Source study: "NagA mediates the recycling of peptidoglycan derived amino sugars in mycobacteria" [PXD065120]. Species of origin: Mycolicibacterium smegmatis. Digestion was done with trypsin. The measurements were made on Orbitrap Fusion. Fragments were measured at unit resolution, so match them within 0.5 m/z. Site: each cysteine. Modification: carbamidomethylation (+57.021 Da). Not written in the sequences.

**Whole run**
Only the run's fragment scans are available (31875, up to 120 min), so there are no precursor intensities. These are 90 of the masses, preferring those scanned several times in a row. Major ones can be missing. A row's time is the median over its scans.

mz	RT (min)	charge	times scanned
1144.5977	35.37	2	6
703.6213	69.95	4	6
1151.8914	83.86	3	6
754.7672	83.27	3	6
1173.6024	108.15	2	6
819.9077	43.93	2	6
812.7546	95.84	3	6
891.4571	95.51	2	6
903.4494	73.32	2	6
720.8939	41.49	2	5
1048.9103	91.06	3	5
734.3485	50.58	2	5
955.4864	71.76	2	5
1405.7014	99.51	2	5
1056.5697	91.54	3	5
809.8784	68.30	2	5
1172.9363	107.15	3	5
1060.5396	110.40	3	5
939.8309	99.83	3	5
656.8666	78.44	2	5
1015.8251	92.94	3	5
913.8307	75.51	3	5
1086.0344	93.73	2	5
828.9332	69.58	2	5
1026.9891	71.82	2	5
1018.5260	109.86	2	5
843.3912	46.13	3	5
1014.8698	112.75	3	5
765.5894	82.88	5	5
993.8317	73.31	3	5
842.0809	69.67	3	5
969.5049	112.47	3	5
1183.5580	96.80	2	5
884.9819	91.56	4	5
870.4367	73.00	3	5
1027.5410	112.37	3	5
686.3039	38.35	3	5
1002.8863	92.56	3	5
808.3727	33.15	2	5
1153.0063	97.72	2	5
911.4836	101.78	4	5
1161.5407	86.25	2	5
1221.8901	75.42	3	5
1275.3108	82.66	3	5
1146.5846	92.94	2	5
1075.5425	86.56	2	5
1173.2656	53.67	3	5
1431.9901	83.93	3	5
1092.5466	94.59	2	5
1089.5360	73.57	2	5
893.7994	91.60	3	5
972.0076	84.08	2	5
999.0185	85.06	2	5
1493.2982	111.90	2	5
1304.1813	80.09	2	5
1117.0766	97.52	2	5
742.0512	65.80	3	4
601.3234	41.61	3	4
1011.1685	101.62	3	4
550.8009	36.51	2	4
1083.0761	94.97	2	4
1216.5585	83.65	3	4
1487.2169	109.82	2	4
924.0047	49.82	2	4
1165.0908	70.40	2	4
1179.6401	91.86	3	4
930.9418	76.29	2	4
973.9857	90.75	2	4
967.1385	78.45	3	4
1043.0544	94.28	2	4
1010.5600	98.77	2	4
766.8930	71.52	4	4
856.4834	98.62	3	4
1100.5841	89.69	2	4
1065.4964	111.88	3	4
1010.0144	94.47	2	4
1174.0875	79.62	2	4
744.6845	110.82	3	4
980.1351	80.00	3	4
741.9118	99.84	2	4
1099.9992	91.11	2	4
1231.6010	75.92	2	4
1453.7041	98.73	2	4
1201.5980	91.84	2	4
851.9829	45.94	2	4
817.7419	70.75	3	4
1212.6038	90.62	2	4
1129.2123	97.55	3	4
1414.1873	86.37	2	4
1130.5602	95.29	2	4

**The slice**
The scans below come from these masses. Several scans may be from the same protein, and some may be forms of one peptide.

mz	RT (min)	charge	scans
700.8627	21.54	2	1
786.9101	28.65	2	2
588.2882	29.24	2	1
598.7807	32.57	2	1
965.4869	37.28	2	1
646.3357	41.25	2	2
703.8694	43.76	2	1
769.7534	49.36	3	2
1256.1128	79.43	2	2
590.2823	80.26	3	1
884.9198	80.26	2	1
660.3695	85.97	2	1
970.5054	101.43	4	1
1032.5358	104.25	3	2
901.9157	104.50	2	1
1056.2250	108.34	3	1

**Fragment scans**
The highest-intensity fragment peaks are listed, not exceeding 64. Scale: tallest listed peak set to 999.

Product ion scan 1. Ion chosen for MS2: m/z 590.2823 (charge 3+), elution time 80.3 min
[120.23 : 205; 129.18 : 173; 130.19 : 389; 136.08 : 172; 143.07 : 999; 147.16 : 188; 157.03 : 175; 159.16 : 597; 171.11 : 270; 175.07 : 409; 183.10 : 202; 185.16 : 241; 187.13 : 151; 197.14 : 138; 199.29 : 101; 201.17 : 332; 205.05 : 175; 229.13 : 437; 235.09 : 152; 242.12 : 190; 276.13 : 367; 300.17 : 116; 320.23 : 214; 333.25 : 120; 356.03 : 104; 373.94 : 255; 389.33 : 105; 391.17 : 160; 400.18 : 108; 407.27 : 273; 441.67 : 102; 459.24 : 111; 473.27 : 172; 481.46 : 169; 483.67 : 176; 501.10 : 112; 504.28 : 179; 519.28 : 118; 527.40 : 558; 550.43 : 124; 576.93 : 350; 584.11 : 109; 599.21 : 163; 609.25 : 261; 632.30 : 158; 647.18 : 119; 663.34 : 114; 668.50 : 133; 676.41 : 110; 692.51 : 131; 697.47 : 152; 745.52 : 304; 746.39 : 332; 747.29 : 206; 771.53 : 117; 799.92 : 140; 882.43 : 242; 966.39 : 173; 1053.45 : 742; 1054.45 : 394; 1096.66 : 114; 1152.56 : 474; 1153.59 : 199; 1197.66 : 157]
Peak labels: 120.23 (immonium F) | 136.08 (immonium Y) | 175.07 (y1) | 201.17 (a2) | 229.13 (b2) | 276.13 (y2) | 407.27 (y3) | 483.67 (y8++) | 504.28 (b5) | 527.40 (y9++) | 576.93 (y10++) | 609.25 (y5) | 697.47 (y13++) | 746.39 (y6) | 966.39 (y8) | 1053.45 (y9) | 1054.45 (y9 iso1) | 1152.56 (y10) | 1153.59 (y10 iso1)
Shortlist:
#1 IDFGALVSGYHSDMTR [confident]
From: Cytoplasmic peptidase PepQ (pepQ, I7FL25)

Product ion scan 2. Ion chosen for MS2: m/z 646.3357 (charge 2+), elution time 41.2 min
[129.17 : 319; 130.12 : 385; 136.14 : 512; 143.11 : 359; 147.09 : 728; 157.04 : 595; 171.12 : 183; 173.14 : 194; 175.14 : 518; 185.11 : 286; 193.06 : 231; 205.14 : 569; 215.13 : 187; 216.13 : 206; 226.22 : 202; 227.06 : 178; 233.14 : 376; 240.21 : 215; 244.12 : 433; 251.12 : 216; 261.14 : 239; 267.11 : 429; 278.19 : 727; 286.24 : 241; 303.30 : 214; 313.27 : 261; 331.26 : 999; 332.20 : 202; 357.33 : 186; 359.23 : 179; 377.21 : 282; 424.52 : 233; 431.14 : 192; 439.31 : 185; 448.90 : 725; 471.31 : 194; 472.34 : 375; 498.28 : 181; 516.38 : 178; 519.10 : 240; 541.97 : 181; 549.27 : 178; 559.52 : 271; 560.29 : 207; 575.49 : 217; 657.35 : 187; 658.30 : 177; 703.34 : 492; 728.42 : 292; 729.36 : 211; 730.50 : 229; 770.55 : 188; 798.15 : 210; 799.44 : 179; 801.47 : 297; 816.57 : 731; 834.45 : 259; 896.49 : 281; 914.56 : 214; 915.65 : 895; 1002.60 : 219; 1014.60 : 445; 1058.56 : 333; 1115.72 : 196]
Peak labels: 157.04 (y1-H2O) | 175.14 (y1) | 261.14 (b2-NH3) | 278.19 (b2) | 359.23 (b3-H2O) | 377.21 (b3) | 703.34 (y6) | 799.44 (y7-NH3) | 816.57 (y7) | 915.65 (y8) | 1014.60 (y9)
Shortlist:
#1 YNVVLQEEAAR [confident]
From: Acyl-[acyl-carrier-protein] dehydrogenase MbtN (MSMEG_4832, A0R1Q0)

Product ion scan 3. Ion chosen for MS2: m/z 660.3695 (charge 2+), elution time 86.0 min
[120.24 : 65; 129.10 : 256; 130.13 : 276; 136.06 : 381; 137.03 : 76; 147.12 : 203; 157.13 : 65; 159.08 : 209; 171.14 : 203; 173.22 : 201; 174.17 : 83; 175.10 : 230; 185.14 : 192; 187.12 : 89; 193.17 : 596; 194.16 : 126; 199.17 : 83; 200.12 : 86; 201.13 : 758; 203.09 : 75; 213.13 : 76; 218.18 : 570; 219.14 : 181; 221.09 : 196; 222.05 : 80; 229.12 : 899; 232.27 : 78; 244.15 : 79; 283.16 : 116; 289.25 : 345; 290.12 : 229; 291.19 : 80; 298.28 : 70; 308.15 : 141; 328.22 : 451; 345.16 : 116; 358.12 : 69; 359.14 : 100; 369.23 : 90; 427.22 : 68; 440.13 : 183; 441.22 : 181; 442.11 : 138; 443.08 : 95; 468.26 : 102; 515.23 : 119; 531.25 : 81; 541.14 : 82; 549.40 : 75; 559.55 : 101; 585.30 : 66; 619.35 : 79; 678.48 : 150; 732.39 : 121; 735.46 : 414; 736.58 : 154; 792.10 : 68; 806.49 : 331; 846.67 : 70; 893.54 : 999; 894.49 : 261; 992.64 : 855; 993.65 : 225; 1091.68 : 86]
Peak labels: 136.06 (immonium Y) | 157.13 (y1-H2O) | 175.10 (y1) | 201.13 (a2) | 229.12 (b2) | 232.27 (y2) | 328.22 (b3) | 345.16 (y3) | 515.23 (y5) | 585.30 (b6) | 678.48 (y6) | 735.46 (y7) | 736.58 (y7 iso1) | 806.49 (y8) | 893.54 (y9) | 894.49 (y9 iso1) | 992.64 (y10) | 993.65 (y10 iso1) | 1091.68 (y11)
Shortlist:
#1 DLVVSAGYAVLGR [confident]
From: ABC-type molybdenum transport system, ATPase component (MSMEG_1046, A0QRA5)

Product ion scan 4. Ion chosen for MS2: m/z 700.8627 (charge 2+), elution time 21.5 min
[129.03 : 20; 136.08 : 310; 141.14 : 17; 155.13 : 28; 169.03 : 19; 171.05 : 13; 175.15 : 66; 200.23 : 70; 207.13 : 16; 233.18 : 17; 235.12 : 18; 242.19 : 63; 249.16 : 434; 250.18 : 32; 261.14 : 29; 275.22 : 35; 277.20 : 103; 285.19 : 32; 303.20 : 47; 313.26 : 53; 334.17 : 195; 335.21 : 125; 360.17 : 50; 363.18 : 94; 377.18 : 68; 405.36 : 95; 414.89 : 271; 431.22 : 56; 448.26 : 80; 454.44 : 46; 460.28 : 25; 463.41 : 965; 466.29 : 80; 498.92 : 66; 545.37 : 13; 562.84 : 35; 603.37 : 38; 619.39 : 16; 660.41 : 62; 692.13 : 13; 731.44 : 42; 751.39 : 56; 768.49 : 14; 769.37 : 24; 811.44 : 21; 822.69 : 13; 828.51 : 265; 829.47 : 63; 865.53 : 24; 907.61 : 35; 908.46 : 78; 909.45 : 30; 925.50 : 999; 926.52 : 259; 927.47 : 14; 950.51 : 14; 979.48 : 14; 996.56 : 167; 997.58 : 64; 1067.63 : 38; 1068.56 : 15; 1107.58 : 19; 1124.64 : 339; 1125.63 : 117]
Peak labels: 175.15 (y1) | 249.16 (a2) | 277.20 (b2) | 334.17 (b3) | 377.18 (a4) | 405.36 (b4) | 414.89 (y8++) | 448.26 (a5 or y4-H2O) | 463.41 (y9++) | 466.29 (y4) | 498.92 (y10++) | 562.84 (y12++) | 603.37 (y5) | 660.41 (y6) | 731.44 (y7) | 811.44 (y8-NH3) | 828.51 (y8) | 829.47 (y8 iso1) | 908.46 (y9-NH3) | 909.45 (y9-NH3 iso1) | 925.50 (y9) | 926.52 (y9 iso1) | 996.56 (y10) | 997.58 (y10 iso1) | 1067.63 (y11) | 1068.56 (y11 iso1) | 1124.64 (y12) | 1125.63 (y12 iso1)
Shortlist:
#1 YIGAAPPAGHGPHR [confident]
From: Phospholipid-binding protein, PBP family (MSMEG_4199, A0QZZ0)

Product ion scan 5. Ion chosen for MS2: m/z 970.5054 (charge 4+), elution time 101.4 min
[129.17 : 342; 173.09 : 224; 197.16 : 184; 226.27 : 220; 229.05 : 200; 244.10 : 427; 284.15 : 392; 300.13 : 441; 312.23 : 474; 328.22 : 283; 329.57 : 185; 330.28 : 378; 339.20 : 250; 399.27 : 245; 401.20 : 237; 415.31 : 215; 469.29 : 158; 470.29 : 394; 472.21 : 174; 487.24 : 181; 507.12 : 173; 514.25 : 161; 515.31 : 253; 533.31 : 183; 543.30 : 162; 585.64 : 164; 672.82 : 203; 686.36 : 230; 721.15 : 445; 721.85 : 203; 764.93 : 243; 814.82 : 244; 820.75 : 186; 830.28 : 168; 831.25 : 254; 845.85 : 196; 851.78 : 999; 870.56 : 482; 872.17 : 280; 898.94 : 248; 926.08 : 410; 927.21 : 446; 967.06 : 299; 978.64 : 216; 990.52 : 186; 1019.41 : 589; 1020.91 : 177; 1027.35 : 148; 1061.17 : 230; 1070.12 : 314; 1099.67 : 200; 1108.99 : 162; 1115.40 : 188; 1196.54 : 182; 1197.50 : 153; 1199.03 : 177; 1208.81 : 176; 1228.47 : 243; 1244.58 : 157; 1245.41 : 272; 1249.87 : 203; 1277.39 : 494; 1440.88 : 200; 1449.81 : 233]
Peak labels: 129.17 (y1-H2O) | 197.16 (b2-H2O) | 312.23 (b3-H2O) | 330.28 (b3) | 415.31 (a4) | 514.25 (b5) | 515.31 (y5-H2O) | 533.31 (y5) | 721.15 (y14++) | 1244.58 (y12) | 1249.87 (y23++) | 1440.88 (y14)
Shortlist:
#1 LTDLAADPDAPAMVLVTHHVEEIPVGFSHGLILSEGK [tentative]
From: ABC-type molybdenum transport system, ATPase component (MSMEG_1046, A0QRA5), if the peptide is right

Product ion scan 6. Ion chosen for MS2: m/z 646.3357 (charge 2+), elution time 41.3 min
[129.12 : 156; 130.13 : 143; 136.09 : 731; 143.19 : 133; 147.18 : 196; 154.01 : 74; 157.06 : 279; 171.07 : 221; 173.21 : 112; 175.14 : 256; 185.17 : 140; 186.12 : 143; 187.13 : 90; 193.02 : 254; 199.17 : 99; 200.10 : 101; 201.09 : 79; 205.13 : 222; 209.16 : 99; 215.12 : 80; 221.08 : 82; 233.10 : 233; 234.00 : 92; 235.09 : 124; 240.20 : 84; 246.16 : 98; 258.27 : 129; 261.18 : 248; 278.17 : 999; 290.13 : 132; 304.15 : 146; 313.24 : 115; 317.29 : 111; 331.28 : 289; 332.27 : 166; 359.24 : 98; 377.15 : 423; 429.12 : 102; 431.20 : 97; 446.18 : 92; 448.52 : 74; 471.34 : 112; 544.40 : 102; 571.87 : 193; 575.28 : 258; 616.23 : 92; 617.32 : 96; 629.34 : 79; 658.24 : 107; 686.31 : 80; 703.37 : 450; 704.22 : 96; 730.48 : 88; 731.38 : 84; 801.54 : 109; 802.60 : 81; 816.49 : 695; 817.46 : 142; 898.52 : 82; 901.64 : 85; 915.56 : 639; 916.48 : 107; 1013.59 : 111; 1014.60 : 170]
Same precursor as scan 2 and at about the same time. Shared peaks include that scan's b2, b3, y1, y6, y7, y8 and y9.
Peak labels: 175.14 (y1) | 246.16 (y2) | 261.18 (b2-NH3) | 278.17 (b2) | 317.29 (y3) | 359.24 (b3-H2O) | 377.15 (b3) | 446.18 (y4) | 575.28 (y5) | 686.31 (y6-NH3) | 703.37 (y6) | 704.22 (y6 iso1) | 816.49 (y7) | 817.46 (y7 iso1) | 898.52 (y8-NH3) | 915.56 (y8) | 916.48 (y8 iso1) | 1014.60 (y9)
Shortlist:
#1 YNVVLQEEAAR [confident]
From: Acyl-[acyl-carrier-protein] dehydrogenase MbtN (MSMEG_4832, A0R1Q0)

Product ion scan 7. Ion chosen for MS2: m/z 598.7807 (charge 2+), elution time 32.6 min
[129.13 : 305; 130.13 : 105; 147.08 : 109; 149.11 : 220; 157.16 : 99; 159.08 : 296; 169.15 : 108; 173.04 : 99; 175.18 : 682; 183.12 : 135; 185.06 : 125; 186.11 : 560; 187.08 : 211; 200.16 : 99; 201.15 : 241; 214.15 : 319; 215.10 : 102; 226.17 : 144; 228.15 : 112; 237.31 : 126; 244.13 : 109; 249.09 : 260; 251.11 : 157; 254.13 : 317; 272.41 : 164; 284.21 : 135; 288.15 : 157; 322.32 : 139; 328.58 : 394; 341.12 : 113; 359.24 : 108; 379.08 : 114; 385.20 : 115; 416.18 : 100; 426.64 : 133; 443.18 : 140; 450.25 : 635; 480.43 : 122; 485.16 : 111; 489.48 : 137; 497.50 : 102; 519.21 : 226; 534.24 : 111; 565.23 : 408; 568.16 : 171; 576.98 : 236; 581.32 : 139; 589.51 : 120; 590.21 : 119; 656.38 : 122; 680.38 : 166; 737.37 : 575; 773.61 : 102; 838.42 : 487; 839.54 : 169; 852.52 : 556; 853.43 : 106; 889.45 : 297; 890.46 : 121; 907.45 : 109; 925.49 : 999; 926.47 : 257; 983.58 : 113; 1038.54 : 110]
Peak labels: 157.16 (y1-H2O) | 159.08 (b2) | 175.18 (y1) | 244.13 (a3) | 254.13 (b3-H2O) | 322.32 (y2) | 359.24 (b4) | 450.25 (y4) | 565.23 (y5) | 680.38 (y6) | 737.37 (y7) | 838.42 (y8) | 839.54 (y8 iso1) | 907.45 (y9-H2O) | 925.49 (y9) | 926.47 (y9 iso1) | 1038.54 (y10)
Shortlist:
#1 GTISTGDDGAFR [confident]
From: Catechol 1,2-dioxygenase (catA, A0QTN9)

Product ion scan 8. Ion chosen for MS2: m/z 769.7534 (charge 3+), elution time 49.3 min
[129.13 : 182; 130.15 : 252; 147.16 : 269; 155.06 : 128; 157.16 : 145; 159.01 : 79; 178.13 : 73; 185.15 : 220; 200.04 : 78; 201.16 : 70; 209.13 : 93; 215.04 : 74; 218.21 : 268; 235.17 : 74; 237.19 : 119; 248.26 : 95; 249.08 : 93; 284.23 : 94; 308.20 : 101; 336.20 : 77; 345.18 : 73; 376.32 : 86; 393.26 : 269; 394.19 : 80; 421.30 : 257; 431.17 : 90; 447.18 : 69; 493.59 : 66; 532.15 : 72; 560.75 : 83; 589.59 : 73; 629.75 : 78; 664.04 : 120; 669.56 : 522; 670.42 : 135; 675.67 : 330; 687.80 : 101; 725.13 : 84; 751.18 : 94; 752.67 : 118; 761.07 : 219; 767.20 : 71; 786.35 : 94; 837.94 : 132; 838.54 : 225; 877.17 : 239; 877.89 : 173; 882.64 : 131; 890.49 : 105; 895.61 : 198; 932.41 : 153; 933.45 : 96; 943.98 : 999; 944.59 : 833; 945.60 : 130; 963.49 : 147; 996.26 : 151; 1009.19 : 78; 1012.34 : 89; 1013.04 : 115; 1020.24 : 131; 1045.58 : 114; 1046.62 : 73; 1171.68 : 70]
Peak labels: 129.13 (y1-H2O) | 130.15 (y1-NH3) | 147.16 (y1) | 157.16 (a2) | 159.01 (y3++) | 185.15 (b2) | 200.04 (y2-H2O) | 218.21 (y2) | 284.23 (b3) | 393.26 (a4) | 421.30 (b4) | 431.17 (y5) | 629.75 (y19+++) | 669.56 (y20-H2O+++) | 675.67 (y20+++) | 751.18 (b14-H2O++) | 837.94 (y17++) | 882.64 (b17++) | 890.49 (y10) | 895.61 (y18++) | 943.98 (y19++) | 996.26 (b20++) | 1045.58 (b21++) | 1171.68 (y13)
Shortlist:
#1 LAVHPDAYIRPSPTSGTLGGVAK [confident]
From: LAO/AO transport system ATPase (MSMEI_3079, I7FLE2)

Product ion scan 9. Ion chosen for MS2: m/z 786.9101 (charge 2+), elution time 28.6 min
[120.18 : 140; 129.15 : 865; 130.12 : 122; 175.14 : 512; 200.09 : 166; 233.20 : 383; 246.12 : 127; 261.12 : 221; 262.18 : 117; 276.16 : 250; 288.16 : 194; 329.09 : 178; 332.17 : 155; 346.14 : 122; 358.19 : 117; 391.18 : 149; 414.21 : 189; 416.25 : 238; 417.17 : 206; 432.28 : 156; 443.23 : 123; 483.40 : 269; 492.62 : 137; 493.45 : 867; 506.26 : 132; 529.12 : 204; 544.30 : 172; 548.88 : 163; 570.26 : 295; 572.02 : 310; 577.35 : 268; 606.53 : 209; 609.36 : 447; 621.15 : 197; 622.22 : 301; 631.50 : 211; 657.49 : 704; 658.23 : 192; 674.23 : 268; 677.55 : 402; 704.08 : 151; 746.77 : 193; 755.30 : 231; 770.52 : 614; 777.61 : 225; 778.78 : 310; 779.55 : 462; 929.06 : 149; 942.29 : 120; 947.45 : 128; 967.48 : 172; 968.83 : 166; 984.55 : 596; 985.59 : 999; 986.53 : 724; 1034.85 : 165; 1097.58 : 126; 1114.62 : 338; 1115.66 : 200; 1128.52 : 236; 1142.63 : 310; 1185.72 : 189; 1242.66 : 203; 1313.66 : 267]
Peak labels: 120.18 (immonium F) | 175.14 (y1) | 233.20 (a2) | 261.12 (b2) | 332.17 (b3) | 416.25 (y4) | 432.28 (a5) | 544.30 (y5) | 658.23 (y6) | 778.78 (p-NH3++) | 967.48 (y9-NH3) | 984.55 (y9)
Shortlist:
#1 LFAGAEPDNNKAAVR [confident]
From: Alanine and proline-rich secreted protein Apa (MSMEG_3618, A0QYD3)

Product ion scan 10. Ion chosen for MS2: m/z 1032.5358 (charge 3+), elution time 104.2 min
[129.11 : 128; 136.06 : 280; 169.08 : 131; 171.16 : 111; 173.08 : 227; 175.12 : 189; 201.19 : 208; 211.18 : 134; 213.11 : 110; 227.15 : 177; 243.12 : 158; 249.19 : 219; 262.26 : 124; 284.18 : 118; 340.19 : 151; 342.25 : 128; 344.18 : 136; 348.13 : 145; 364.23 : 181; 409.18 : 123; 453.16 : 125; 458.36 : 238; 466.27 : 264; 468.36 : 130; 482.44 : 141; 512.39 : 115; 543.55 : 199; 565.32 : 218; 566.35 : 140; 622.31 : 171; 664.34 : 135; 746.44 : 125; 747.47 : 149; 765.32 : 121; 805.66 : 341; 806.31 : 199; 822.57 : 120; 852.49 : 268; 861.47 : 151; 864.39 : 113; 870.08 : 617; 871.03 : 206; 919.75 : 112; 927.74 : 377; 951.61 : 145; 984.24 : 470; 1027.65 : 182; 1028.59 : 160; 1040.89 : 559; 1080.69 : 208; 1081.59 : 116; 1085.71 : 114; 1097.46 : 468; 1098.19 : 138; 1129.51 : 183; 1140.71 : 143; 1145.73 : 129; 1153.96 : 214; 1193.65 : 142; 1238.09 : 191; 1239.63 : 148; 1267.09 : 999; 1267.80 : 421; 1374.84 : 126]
Peak labels: 173.08 (a2 or y3++) | 175.12 (y1) | 201.19 (b2) | 348.13 (b3) | 458.36 (y4) | 543.55 (y10++) | 805.66 (y16++) | 870.08 (y17++) | 927.74 (y18++) | 984.24 (y19++) | 1040.89 (y20++) | 1085.71 (y10) | 1097.46 (y21++) | 1129.51 (b10) | 1153.96 (y22++) | 1267.09 (y24++) | 1374.84 (y26++)
Shortlist:
#1 SLM[+15.9949]TDPELLLLDEPAAGLDLGGREDLVAR [confident]
From: ABC-type molybdenum transport system, ATPase component (MSMEG_1046, A0QRA5)

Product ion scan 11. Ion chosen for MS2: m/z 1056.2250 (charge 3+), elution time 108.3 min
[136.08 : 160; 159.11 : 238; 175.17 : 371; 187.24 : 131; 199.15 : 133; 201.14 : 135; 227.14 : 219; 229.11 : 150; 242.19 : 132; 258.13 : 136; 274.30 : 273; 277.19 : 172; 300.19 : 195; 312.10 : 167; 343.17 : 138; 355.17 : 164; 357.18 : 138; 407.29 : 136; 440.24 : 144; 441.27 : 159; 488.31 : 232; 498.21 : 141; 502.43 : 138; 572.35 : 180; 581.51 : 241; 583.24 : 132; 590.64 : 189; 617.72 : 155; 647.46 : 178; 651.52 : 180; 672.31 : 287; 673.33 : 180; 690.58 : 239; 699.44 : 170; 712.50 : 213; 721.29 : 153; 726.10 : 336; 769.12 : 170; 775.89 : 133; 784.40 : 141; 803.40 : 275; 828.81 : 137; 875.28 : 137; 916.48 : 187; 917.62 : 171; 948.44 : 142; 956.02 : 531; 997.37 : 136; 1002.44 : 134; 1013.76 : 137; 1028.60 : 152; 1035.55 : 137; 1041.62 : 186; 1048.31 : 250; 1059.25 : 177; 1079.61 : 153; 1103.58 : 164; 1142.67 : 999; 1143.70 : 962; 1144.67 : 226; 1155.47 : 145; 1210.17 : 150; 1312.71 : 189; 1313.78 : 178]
Peak labels: 159.11 (immonium W) | 175.17 (y1) | 199.15 (b2-H2O) | 312.10 (b3-H2O) | 488.31 (y4) | 498.21 (b4-H2O) | 672.31 (b5) | 699.44 (b12++) | 726.10 (b13-H2O++) | 784.40 (b14++) | 803.40 (y6) | 916.48 (y7) | 948.44 (b8-NH3) | 956.02 (b18++) | 1142.67 (y9) | 1312.71 (y11) | 1313.78 (y11 iso1)
Shortlist:
#1 ESLWRPPVLTMSAVEGTGLPELWETVLR [fairly confident]
From: LAO/AO transport system ATPase (MSMEI_3079, I7FLE2)

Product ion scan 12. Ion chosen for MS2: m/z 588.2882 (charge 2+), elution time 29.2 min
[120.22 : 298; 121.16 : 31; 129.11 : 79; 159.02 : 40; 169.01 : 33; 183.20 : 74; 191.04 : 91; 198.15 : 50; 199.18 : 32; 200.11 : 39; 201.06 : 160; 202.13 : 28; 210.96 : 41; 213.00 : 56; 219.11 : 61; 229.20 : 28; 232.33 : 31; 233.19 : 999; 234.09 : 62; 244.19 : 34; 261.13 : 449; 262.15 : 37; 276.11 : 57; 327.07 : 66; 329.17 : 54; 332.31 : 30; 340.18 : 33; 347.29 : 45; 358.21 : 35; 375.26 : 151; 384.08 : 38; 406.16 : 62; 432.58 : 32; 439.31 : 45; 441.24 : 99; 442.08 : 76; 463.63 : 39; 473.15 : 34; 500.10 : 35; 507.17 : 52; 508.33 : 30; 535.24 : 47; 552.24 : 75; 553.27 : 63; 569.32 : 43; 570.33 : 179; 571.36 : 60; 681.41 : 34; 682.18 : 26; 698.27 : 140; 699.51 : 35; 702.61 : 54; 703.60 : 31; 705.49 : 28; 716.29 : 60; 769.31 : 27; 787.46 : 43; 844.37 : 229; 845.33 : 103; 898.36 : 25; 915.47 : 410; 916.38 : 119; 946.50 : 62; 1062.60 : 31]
Peak labels: 120.22 (immonium F) | 129.11 (y1-H2O) | 233.19 (a2) | 261.13 (y2 or b2) | 332.31 (b3) | 358.21 (y3-NH3) | 375.26 (y3) | 473.15 (y4-NH3) | 569.32 (y5-H2O) | 570.33 (y5-NH3) | 698.27 (y6-H2O) | 716.29 (y6) | 769.31 (y7-H2O) | 787.46 (y7) | 844.37 (y8) | 845.33 (y8 iso1) | 915.47 (y9) | 916.38 (y9 iso1) | 1062.60 (y10)
Shortlist:
#1 LFAGAEPDNNK [confident]
From: Alanine and proline-rich secreted protein Apa (MSMEG_3618, A0QYD3)

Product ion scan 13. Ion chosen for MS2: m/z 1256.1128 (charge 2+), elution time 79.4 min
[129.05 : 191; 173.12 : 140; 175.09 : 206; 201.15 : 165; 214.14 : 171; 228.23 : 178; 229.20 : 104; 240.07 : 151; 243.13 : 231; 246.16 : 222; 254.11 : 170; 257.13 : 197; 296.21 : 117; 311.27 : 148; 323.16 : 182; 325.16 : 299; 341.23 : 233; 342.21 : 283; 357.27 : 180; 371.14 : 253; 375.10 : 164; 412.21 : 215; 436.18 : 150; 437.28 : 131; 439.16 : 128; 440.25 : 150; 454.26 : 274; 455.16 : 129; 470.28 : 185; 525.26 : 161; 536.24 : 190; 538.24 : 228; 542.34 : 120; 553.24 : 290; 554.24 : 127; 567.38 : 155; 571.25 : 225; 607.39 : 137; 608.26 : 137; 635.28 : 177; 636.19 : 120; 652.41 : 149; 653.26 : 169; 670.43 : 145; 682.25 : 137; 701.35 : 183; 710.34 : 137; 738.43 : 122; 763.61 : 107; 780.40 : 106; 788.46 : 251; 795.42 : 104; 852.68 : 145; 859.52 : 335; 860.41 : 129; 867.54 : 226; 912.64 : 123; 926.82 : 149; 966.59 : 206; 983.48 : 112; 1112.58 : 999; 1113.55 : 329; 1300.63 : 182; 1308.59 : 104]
Peak labels: 129.05 (y1-H2O) | 214.14 (b2) | 228.23 (y2-H2O) | 246.16 (y2) | 325.16 (b3-NH3) | 342.21 (b3) | 357.27 (y3-H2O) | 375.10 (y3) | 470.28 (b4) | 538.24 (y4) | 553.24 (b5-H2O) | 571.25 (b5) | 652.41 (b6-H2O) | 653.26 (b6-NH3) | 670.43 (b6) | 701.35 (y5) | 780.40 (b7-H2O) | 788.46 (y6) | 859.52 (y7) | 860.41 (y7 iso1) | 1112.58 (y10) | 1113.55 (y10 iso1) | 1300.63 (y12)
Shortlist:
#1 VNQQTVQLNADGMPGVASYYEVK [confident]
From: Alanine and proline-rich secreted protein Apa (MSMEG_3618, A0QYD3)

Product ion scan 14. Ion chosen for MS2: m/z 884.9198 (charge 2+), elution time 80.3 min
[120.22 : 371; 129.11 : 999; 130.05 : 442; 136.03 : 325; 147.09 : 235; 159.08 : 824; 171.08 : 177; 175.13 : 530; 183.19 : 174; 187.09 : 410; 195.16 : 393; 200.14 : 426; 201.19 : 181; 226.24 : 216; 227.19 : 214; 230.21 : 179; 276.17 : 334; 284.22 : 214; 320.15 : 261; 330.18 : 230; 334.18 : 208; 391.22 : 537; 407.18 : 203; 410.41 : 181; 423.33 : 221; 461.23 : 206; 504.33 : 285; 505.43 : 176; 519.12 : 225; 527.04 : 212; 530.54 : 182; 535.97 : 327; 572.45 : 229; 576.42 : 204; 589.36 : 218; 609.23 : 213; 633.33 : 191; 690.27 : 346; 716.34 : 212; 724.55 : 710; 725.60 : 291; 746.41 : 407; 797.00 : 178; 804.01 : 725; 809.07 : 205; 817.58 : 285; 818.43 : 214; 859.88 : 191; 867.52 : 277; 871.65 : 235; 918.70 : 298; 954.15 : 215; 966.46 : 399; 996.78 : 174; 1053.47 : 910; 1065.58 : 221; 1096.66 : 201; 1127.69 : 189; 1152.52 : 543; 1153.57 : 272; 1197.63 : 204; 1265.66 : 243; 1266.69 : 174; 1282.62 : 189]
The same neutral mass as scan 1, in a different charge state and at about the same time. Recurring here: that scan's y1, y2, y3, y5, y6, y8, y9 and y10.
Peak labels: 120.22 (immonium F) | 136.03 (immonium Y) | 175.13 (y1) | 276.17 (y2) | 407.18 (y3) | 504.33 (b5) | 589.36 (a6) | 609.23 (y5) | 633.33 (y11++) | 716.34 (b7) | 746.41 (y6) | 966.46 (y8) | 1053.47 (y9) | 1152.52 (y10) | 1153.57 (y10 iso1) | 1265.66 (y11) | 1266.69 (y11 iso1)
Shortlist:
#1 IDFGALVSGYHSDMTR [confident]
From: Cytoplasmic peptidase PepQ (pepQ, I7FL25)

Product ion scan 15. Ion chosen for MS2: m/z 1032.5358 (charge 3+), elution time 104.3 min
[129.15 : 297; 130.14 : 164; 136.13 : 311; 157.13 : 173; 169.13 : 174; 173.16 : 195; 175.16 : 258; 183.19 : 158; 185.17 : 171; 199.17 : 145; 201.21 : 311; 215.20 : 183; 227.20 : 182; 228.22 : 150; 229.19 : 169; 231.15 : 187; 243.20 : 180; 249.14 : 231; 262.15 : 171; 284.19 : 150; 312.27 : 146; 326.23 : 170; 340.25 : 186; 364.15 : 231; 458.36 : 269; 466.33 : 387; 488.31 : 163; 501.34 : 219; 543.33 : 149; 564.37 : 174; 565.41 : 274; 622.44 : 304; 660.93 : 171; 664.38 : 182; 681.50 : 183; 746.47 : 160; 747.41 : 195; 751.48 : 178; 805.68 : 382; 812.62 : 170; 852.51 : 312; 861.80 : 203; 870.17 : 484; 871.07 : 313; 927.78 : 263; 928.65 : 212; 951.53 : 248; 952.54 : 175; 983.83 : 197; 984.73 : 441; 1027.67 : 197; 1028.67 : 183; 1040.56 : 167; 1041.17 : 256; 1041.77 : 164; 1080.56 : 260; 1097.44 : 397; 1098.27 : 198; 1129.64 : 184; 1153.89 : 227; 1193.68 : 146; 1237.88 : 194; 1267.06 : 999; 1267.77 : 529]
Same precursor as scan 10 and at about the same time. The peaks in common include that scan's y10++, y16++, y17++, y18++, y20++, y21++, y22++ and y24++.
Peak labels: 157.13 (y1-H2O) | 173.16 (a2 or y3++) | 175.16 (y1) | 183.19 (b2-H2O) | 201.21 (b2) | 229.19 (y2-NH3) | 458.36 (y4) | 543.33 (y10++) | 564.37 (b5) | 805.68 (y16++) | 812.62 (y23+++) | 870.17 (y17++) | 927.78 (y18++) | 1040.56 (y20++) | 1097.44 (y21++) | 1129.64 (b10) | 1153.89 (y22++) | 1267.06 (y24++)
Shortlist:
#1 SLM[+15.9949]TDPELLLLDEPAAGLDLGGREDLVAR [confident]
From: ABC-type molybdenum transport system, ATPase component (MSMEG_1046, A0QRA5)

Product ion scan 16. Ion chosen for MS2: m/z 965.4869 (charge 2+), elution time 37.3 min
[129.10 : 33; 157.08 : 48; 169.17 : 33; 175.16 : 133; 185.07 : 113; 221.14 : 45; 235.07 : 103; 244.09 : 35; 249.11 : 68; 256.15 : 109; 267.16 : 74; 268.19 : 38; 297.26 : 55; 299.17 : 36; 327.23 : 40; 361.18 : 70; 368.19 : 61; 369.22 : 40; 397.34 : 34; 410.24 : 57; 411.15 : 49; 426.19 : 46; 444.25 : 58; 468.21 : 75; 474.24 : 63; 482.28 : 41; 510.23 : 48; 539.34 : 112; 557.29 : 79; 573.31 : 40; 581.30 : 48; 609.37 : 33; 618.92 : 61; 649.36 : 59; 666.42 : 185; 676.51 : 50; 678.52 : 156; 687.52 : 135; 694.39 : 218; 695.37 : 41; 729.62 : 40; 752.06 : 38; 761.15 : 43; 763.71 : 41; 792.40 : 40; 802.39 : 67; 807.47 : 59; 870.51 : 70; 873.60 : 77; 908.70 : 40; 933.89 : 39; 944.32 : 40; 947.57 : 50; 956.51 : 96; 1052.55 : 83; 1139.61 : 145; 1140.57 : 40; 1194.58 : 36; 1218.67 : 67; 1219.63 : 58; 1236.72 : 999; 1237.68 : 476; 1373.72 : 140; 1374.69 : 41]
Peak labels: 175.16 (y1) | 185.07 (b2) | 256.15 (b3) | 299.17 (a4) | 327.23 (b4) | 361.18 (y3) | 410.24 (b5-H2O) | 474.24 (y4) | 539.34 (b6-H2O) | 557.29 (b6) | 573.31 (y5) | 618.92 (y12++) | 666.42 (a7) | 678.52 (y13-H2O++) | 687.52 (y13++) | 694.39 (b7) | 695.37 (b7 iso1) | 752.06 (y14++) | 802.39 (y15++) | 807.47 (y7) | 873.60 (y17++) | 956.51 (p-H2O++) | 1052.55 (y10) | 1139.61 (y11) | 1140.57 (y11 iso1) | 1194.58 (b13) | 1218.67 (y12-H2O) | 1236.72 (y12) | 1237.68 (y12 iso1) | 1373.72 (y13) | 1374.69 (y13 iso1)
Shortlist:
#1 IAAATEHPSSGTAYVLGER [confident]
From: ABC-type molybdenum transport system, ATPase component (MSMEG_1046, A0QRA5)

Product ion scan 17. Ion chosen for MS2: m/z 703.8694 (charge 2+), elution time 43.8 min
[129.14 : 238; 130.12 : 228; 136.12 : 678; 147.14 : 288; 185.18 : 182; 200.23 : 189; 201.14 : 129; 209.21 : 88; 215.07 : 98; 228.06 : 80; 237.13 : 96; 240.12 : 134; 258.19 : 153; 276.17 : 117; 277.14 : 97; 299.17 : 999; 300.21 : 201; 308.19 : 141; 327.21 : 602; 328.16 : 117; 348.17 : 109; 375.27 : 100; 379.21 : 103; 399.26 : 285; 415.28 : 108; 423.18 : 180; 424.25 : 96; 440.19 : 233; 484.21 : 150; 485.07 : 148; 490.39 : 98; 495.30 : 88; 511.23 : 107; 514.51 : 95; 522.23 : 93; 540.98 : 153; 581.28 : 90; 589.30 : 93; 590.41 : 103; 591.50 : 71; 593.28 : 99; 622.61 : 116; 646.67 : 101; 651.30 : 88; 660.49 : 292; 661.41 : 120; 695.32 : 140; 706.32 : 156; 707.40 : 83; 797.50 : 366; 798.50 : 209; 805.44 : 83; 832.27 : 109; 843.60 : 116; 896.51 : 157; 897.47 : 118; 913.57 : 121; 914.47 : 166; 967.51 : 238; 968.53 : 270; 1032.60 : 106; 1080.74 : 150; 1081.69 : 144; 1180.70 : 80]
Peak labels: 129.14 (y1-H2O) | 147.14 (y1) | 258.19 (y2-H2O) | 276.17 (y2) | 299.17 (a2) | 327.21 (b2) | 375.27 (y3) | 399.26 (y7++) | 440.19 (b3) | 490.39 (y4) | 511.23 (b4) | 540.98 (y10++) | 589.30 (y5) | 622.61 (y11++) | 660.49 (y6) | 661.41 (y6 iso1) | 797.50 (y7) | 798.50 (y7 iso1) | 896.51 (y8) | 967.51 (y9) | 1032.60 (b9) | 1080.74 (y10)
Shortlist:
#1 YYIAVHAVDVEK [confident]
From: Phospholipid-binding protein, PBP family (MSMEG_4199, A0QZZ0)

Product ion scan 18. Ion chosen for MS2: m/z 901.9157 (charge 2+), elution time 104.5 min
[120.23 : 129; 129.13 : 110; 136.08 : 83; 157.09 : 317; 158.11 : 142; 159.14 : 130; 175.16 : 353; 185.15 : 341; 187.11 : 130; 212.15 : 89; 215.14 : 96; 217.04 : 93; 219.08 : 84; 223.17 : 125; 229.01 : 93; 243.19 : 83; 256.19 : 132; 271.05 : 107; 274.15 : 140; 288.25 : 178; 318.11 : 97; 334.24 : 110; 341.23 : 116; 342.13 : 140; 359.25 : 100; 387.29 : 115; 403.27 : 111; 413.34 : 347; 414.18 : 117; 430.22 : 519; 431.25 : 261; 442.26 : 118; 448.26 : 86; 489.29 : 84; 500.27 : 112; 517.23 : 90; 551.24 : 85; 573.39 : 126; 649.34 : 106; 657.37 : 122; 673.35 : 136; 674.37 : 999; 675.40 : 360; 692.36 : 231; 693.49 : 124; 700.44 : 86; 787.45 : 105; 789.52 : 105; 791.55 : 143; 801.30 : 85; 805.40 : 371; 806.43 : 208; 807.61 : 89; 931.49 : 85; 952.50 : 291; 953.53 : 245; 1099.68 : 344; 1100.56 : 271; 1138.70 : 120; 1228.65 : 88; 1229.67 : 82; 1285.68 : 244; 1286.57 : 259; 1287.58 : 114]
Peak labels: 120.23 (immonium F) | 157.09 (a2 or y1-H2O) | 175.16 (y1) | 185.15 (b2) | 359.25 (a4) | 387.29 (b4) | 430.22 (y4) | 500.27 (b5-H2O) | 657.37 (y6-NH3) | 674.37 (y6) | 675.40 (y6 iso1) | 787.45 (y7-H2O) | 805.40 (y7) | 806.43 (y7 iso1) | 952.50 (y8) | 1099.68 (y9) | 1100.56 (y9 iso1) | 1228.65 (y10) | 1229.67 (y10 iso1) | 1285.68 (y11)
Shortlist:
#1 LASDMGEFFMPFPGTR [confident]
From: Alanine and proline-rich secreted protein Apa (MSMEG_3618, A0QYD3)

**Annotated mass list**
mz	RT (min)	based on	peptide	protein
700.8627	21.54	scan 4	YIGAAPPAGHGPHR	Phospholipid-binding protein, PBP family (A0QZZ0)
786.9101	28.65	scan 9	LFAGAEPDNNKAAVR	Alanine and proline-rich secreted protein Apa (A0QYD3)
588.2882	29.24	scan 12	LFAGAEPDNNK	Alanine and proline-rich secreted protein Apa (A0QYD3)
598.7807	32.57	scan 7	GTISTGDDGAFR	catA
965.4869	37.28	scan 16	IAAATEHPSSGTAYVLGER	ABC-type molybdenum transport system, ATPase component (A0QRA5)
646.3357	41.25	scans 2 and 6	YNVVLQEEAAR	Acyl-[acyl-carrier-protein] dehydrogenase MbtN (A0R1Q0)
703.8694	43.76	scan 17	YYIAVHAVDVEK	Phospholipid-binding protein, PBP family (A0QZZ0)
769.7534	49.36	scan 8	LAVHPDAYIRPSPTSGTLGGVAK	LAO/AO transport system ATPase (I7FLE2)
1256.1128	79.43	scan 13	VNQQTVQLNADGMPGVASYYEVK	Alanine and proline-rich secreted protein Apa (A0QYD3)
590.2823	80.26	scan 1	IDFGALVSGYHSDMTR	pepQ
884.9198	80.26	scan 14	IDFGALVSGYHSDMTR	pepQ
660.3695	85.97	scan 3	DLVVSAGYAVLGR	ABC-type molybdenum transport system, ATPase component (A0QRA5)
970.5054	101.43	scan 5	LTDLAADPDAPAMVLVTHHVEEIPVGFSHGLILSEGK (uncertain)	ABC-type molybdenum transport system, ATPase component (A0QRA5), if the peptide is right
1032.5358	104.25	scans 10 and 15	SLM[+15.9949]TDPELLLLDEPAAGLDLGGREDLVAR	ABC-type molybdenum transport system, ATPase component (A0QRA5)
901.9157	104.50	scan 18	LASDMGEFFMPFPGTR	Alanine and proline-rich secreted protein Apa (A0QYD3)
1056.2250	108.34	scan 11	ESLWRPPVLTMSAVEGTGLPELWETVLR	LAO/AO transport system ATPase (I7FLE2)

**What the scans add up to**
- Scans 3, 10, 15 and 16: 3 peptides of ABC-type molybdenum transport system, ATPase component (MSMEG_1046, A0QRA5). These scans cover residues 60-78, 110-122 and 168-196 of its 282 residues. Scan 5 may belong here too.
- Scans 4 and 17: 2 peptides of Phospholipid-binding protein, PBP family (MSMEG_4199, A0QZZ0). These scans cover residues 115-140 of its 173 residues.
- Scans 8 and 11: 2 peptides of LAO/AO transport system ATPase (MSMEI_3079, I7FLE2). These scans cover residues 110-132 and 227-254 of its 325 residues.
- Scans 9, 12, 13 and 18: 4 peptides of Alanine and proline-rich secreted protein Apa (MSMEG_3618, A0QYD3). These scans cover residues 188-241 of its 353 residues.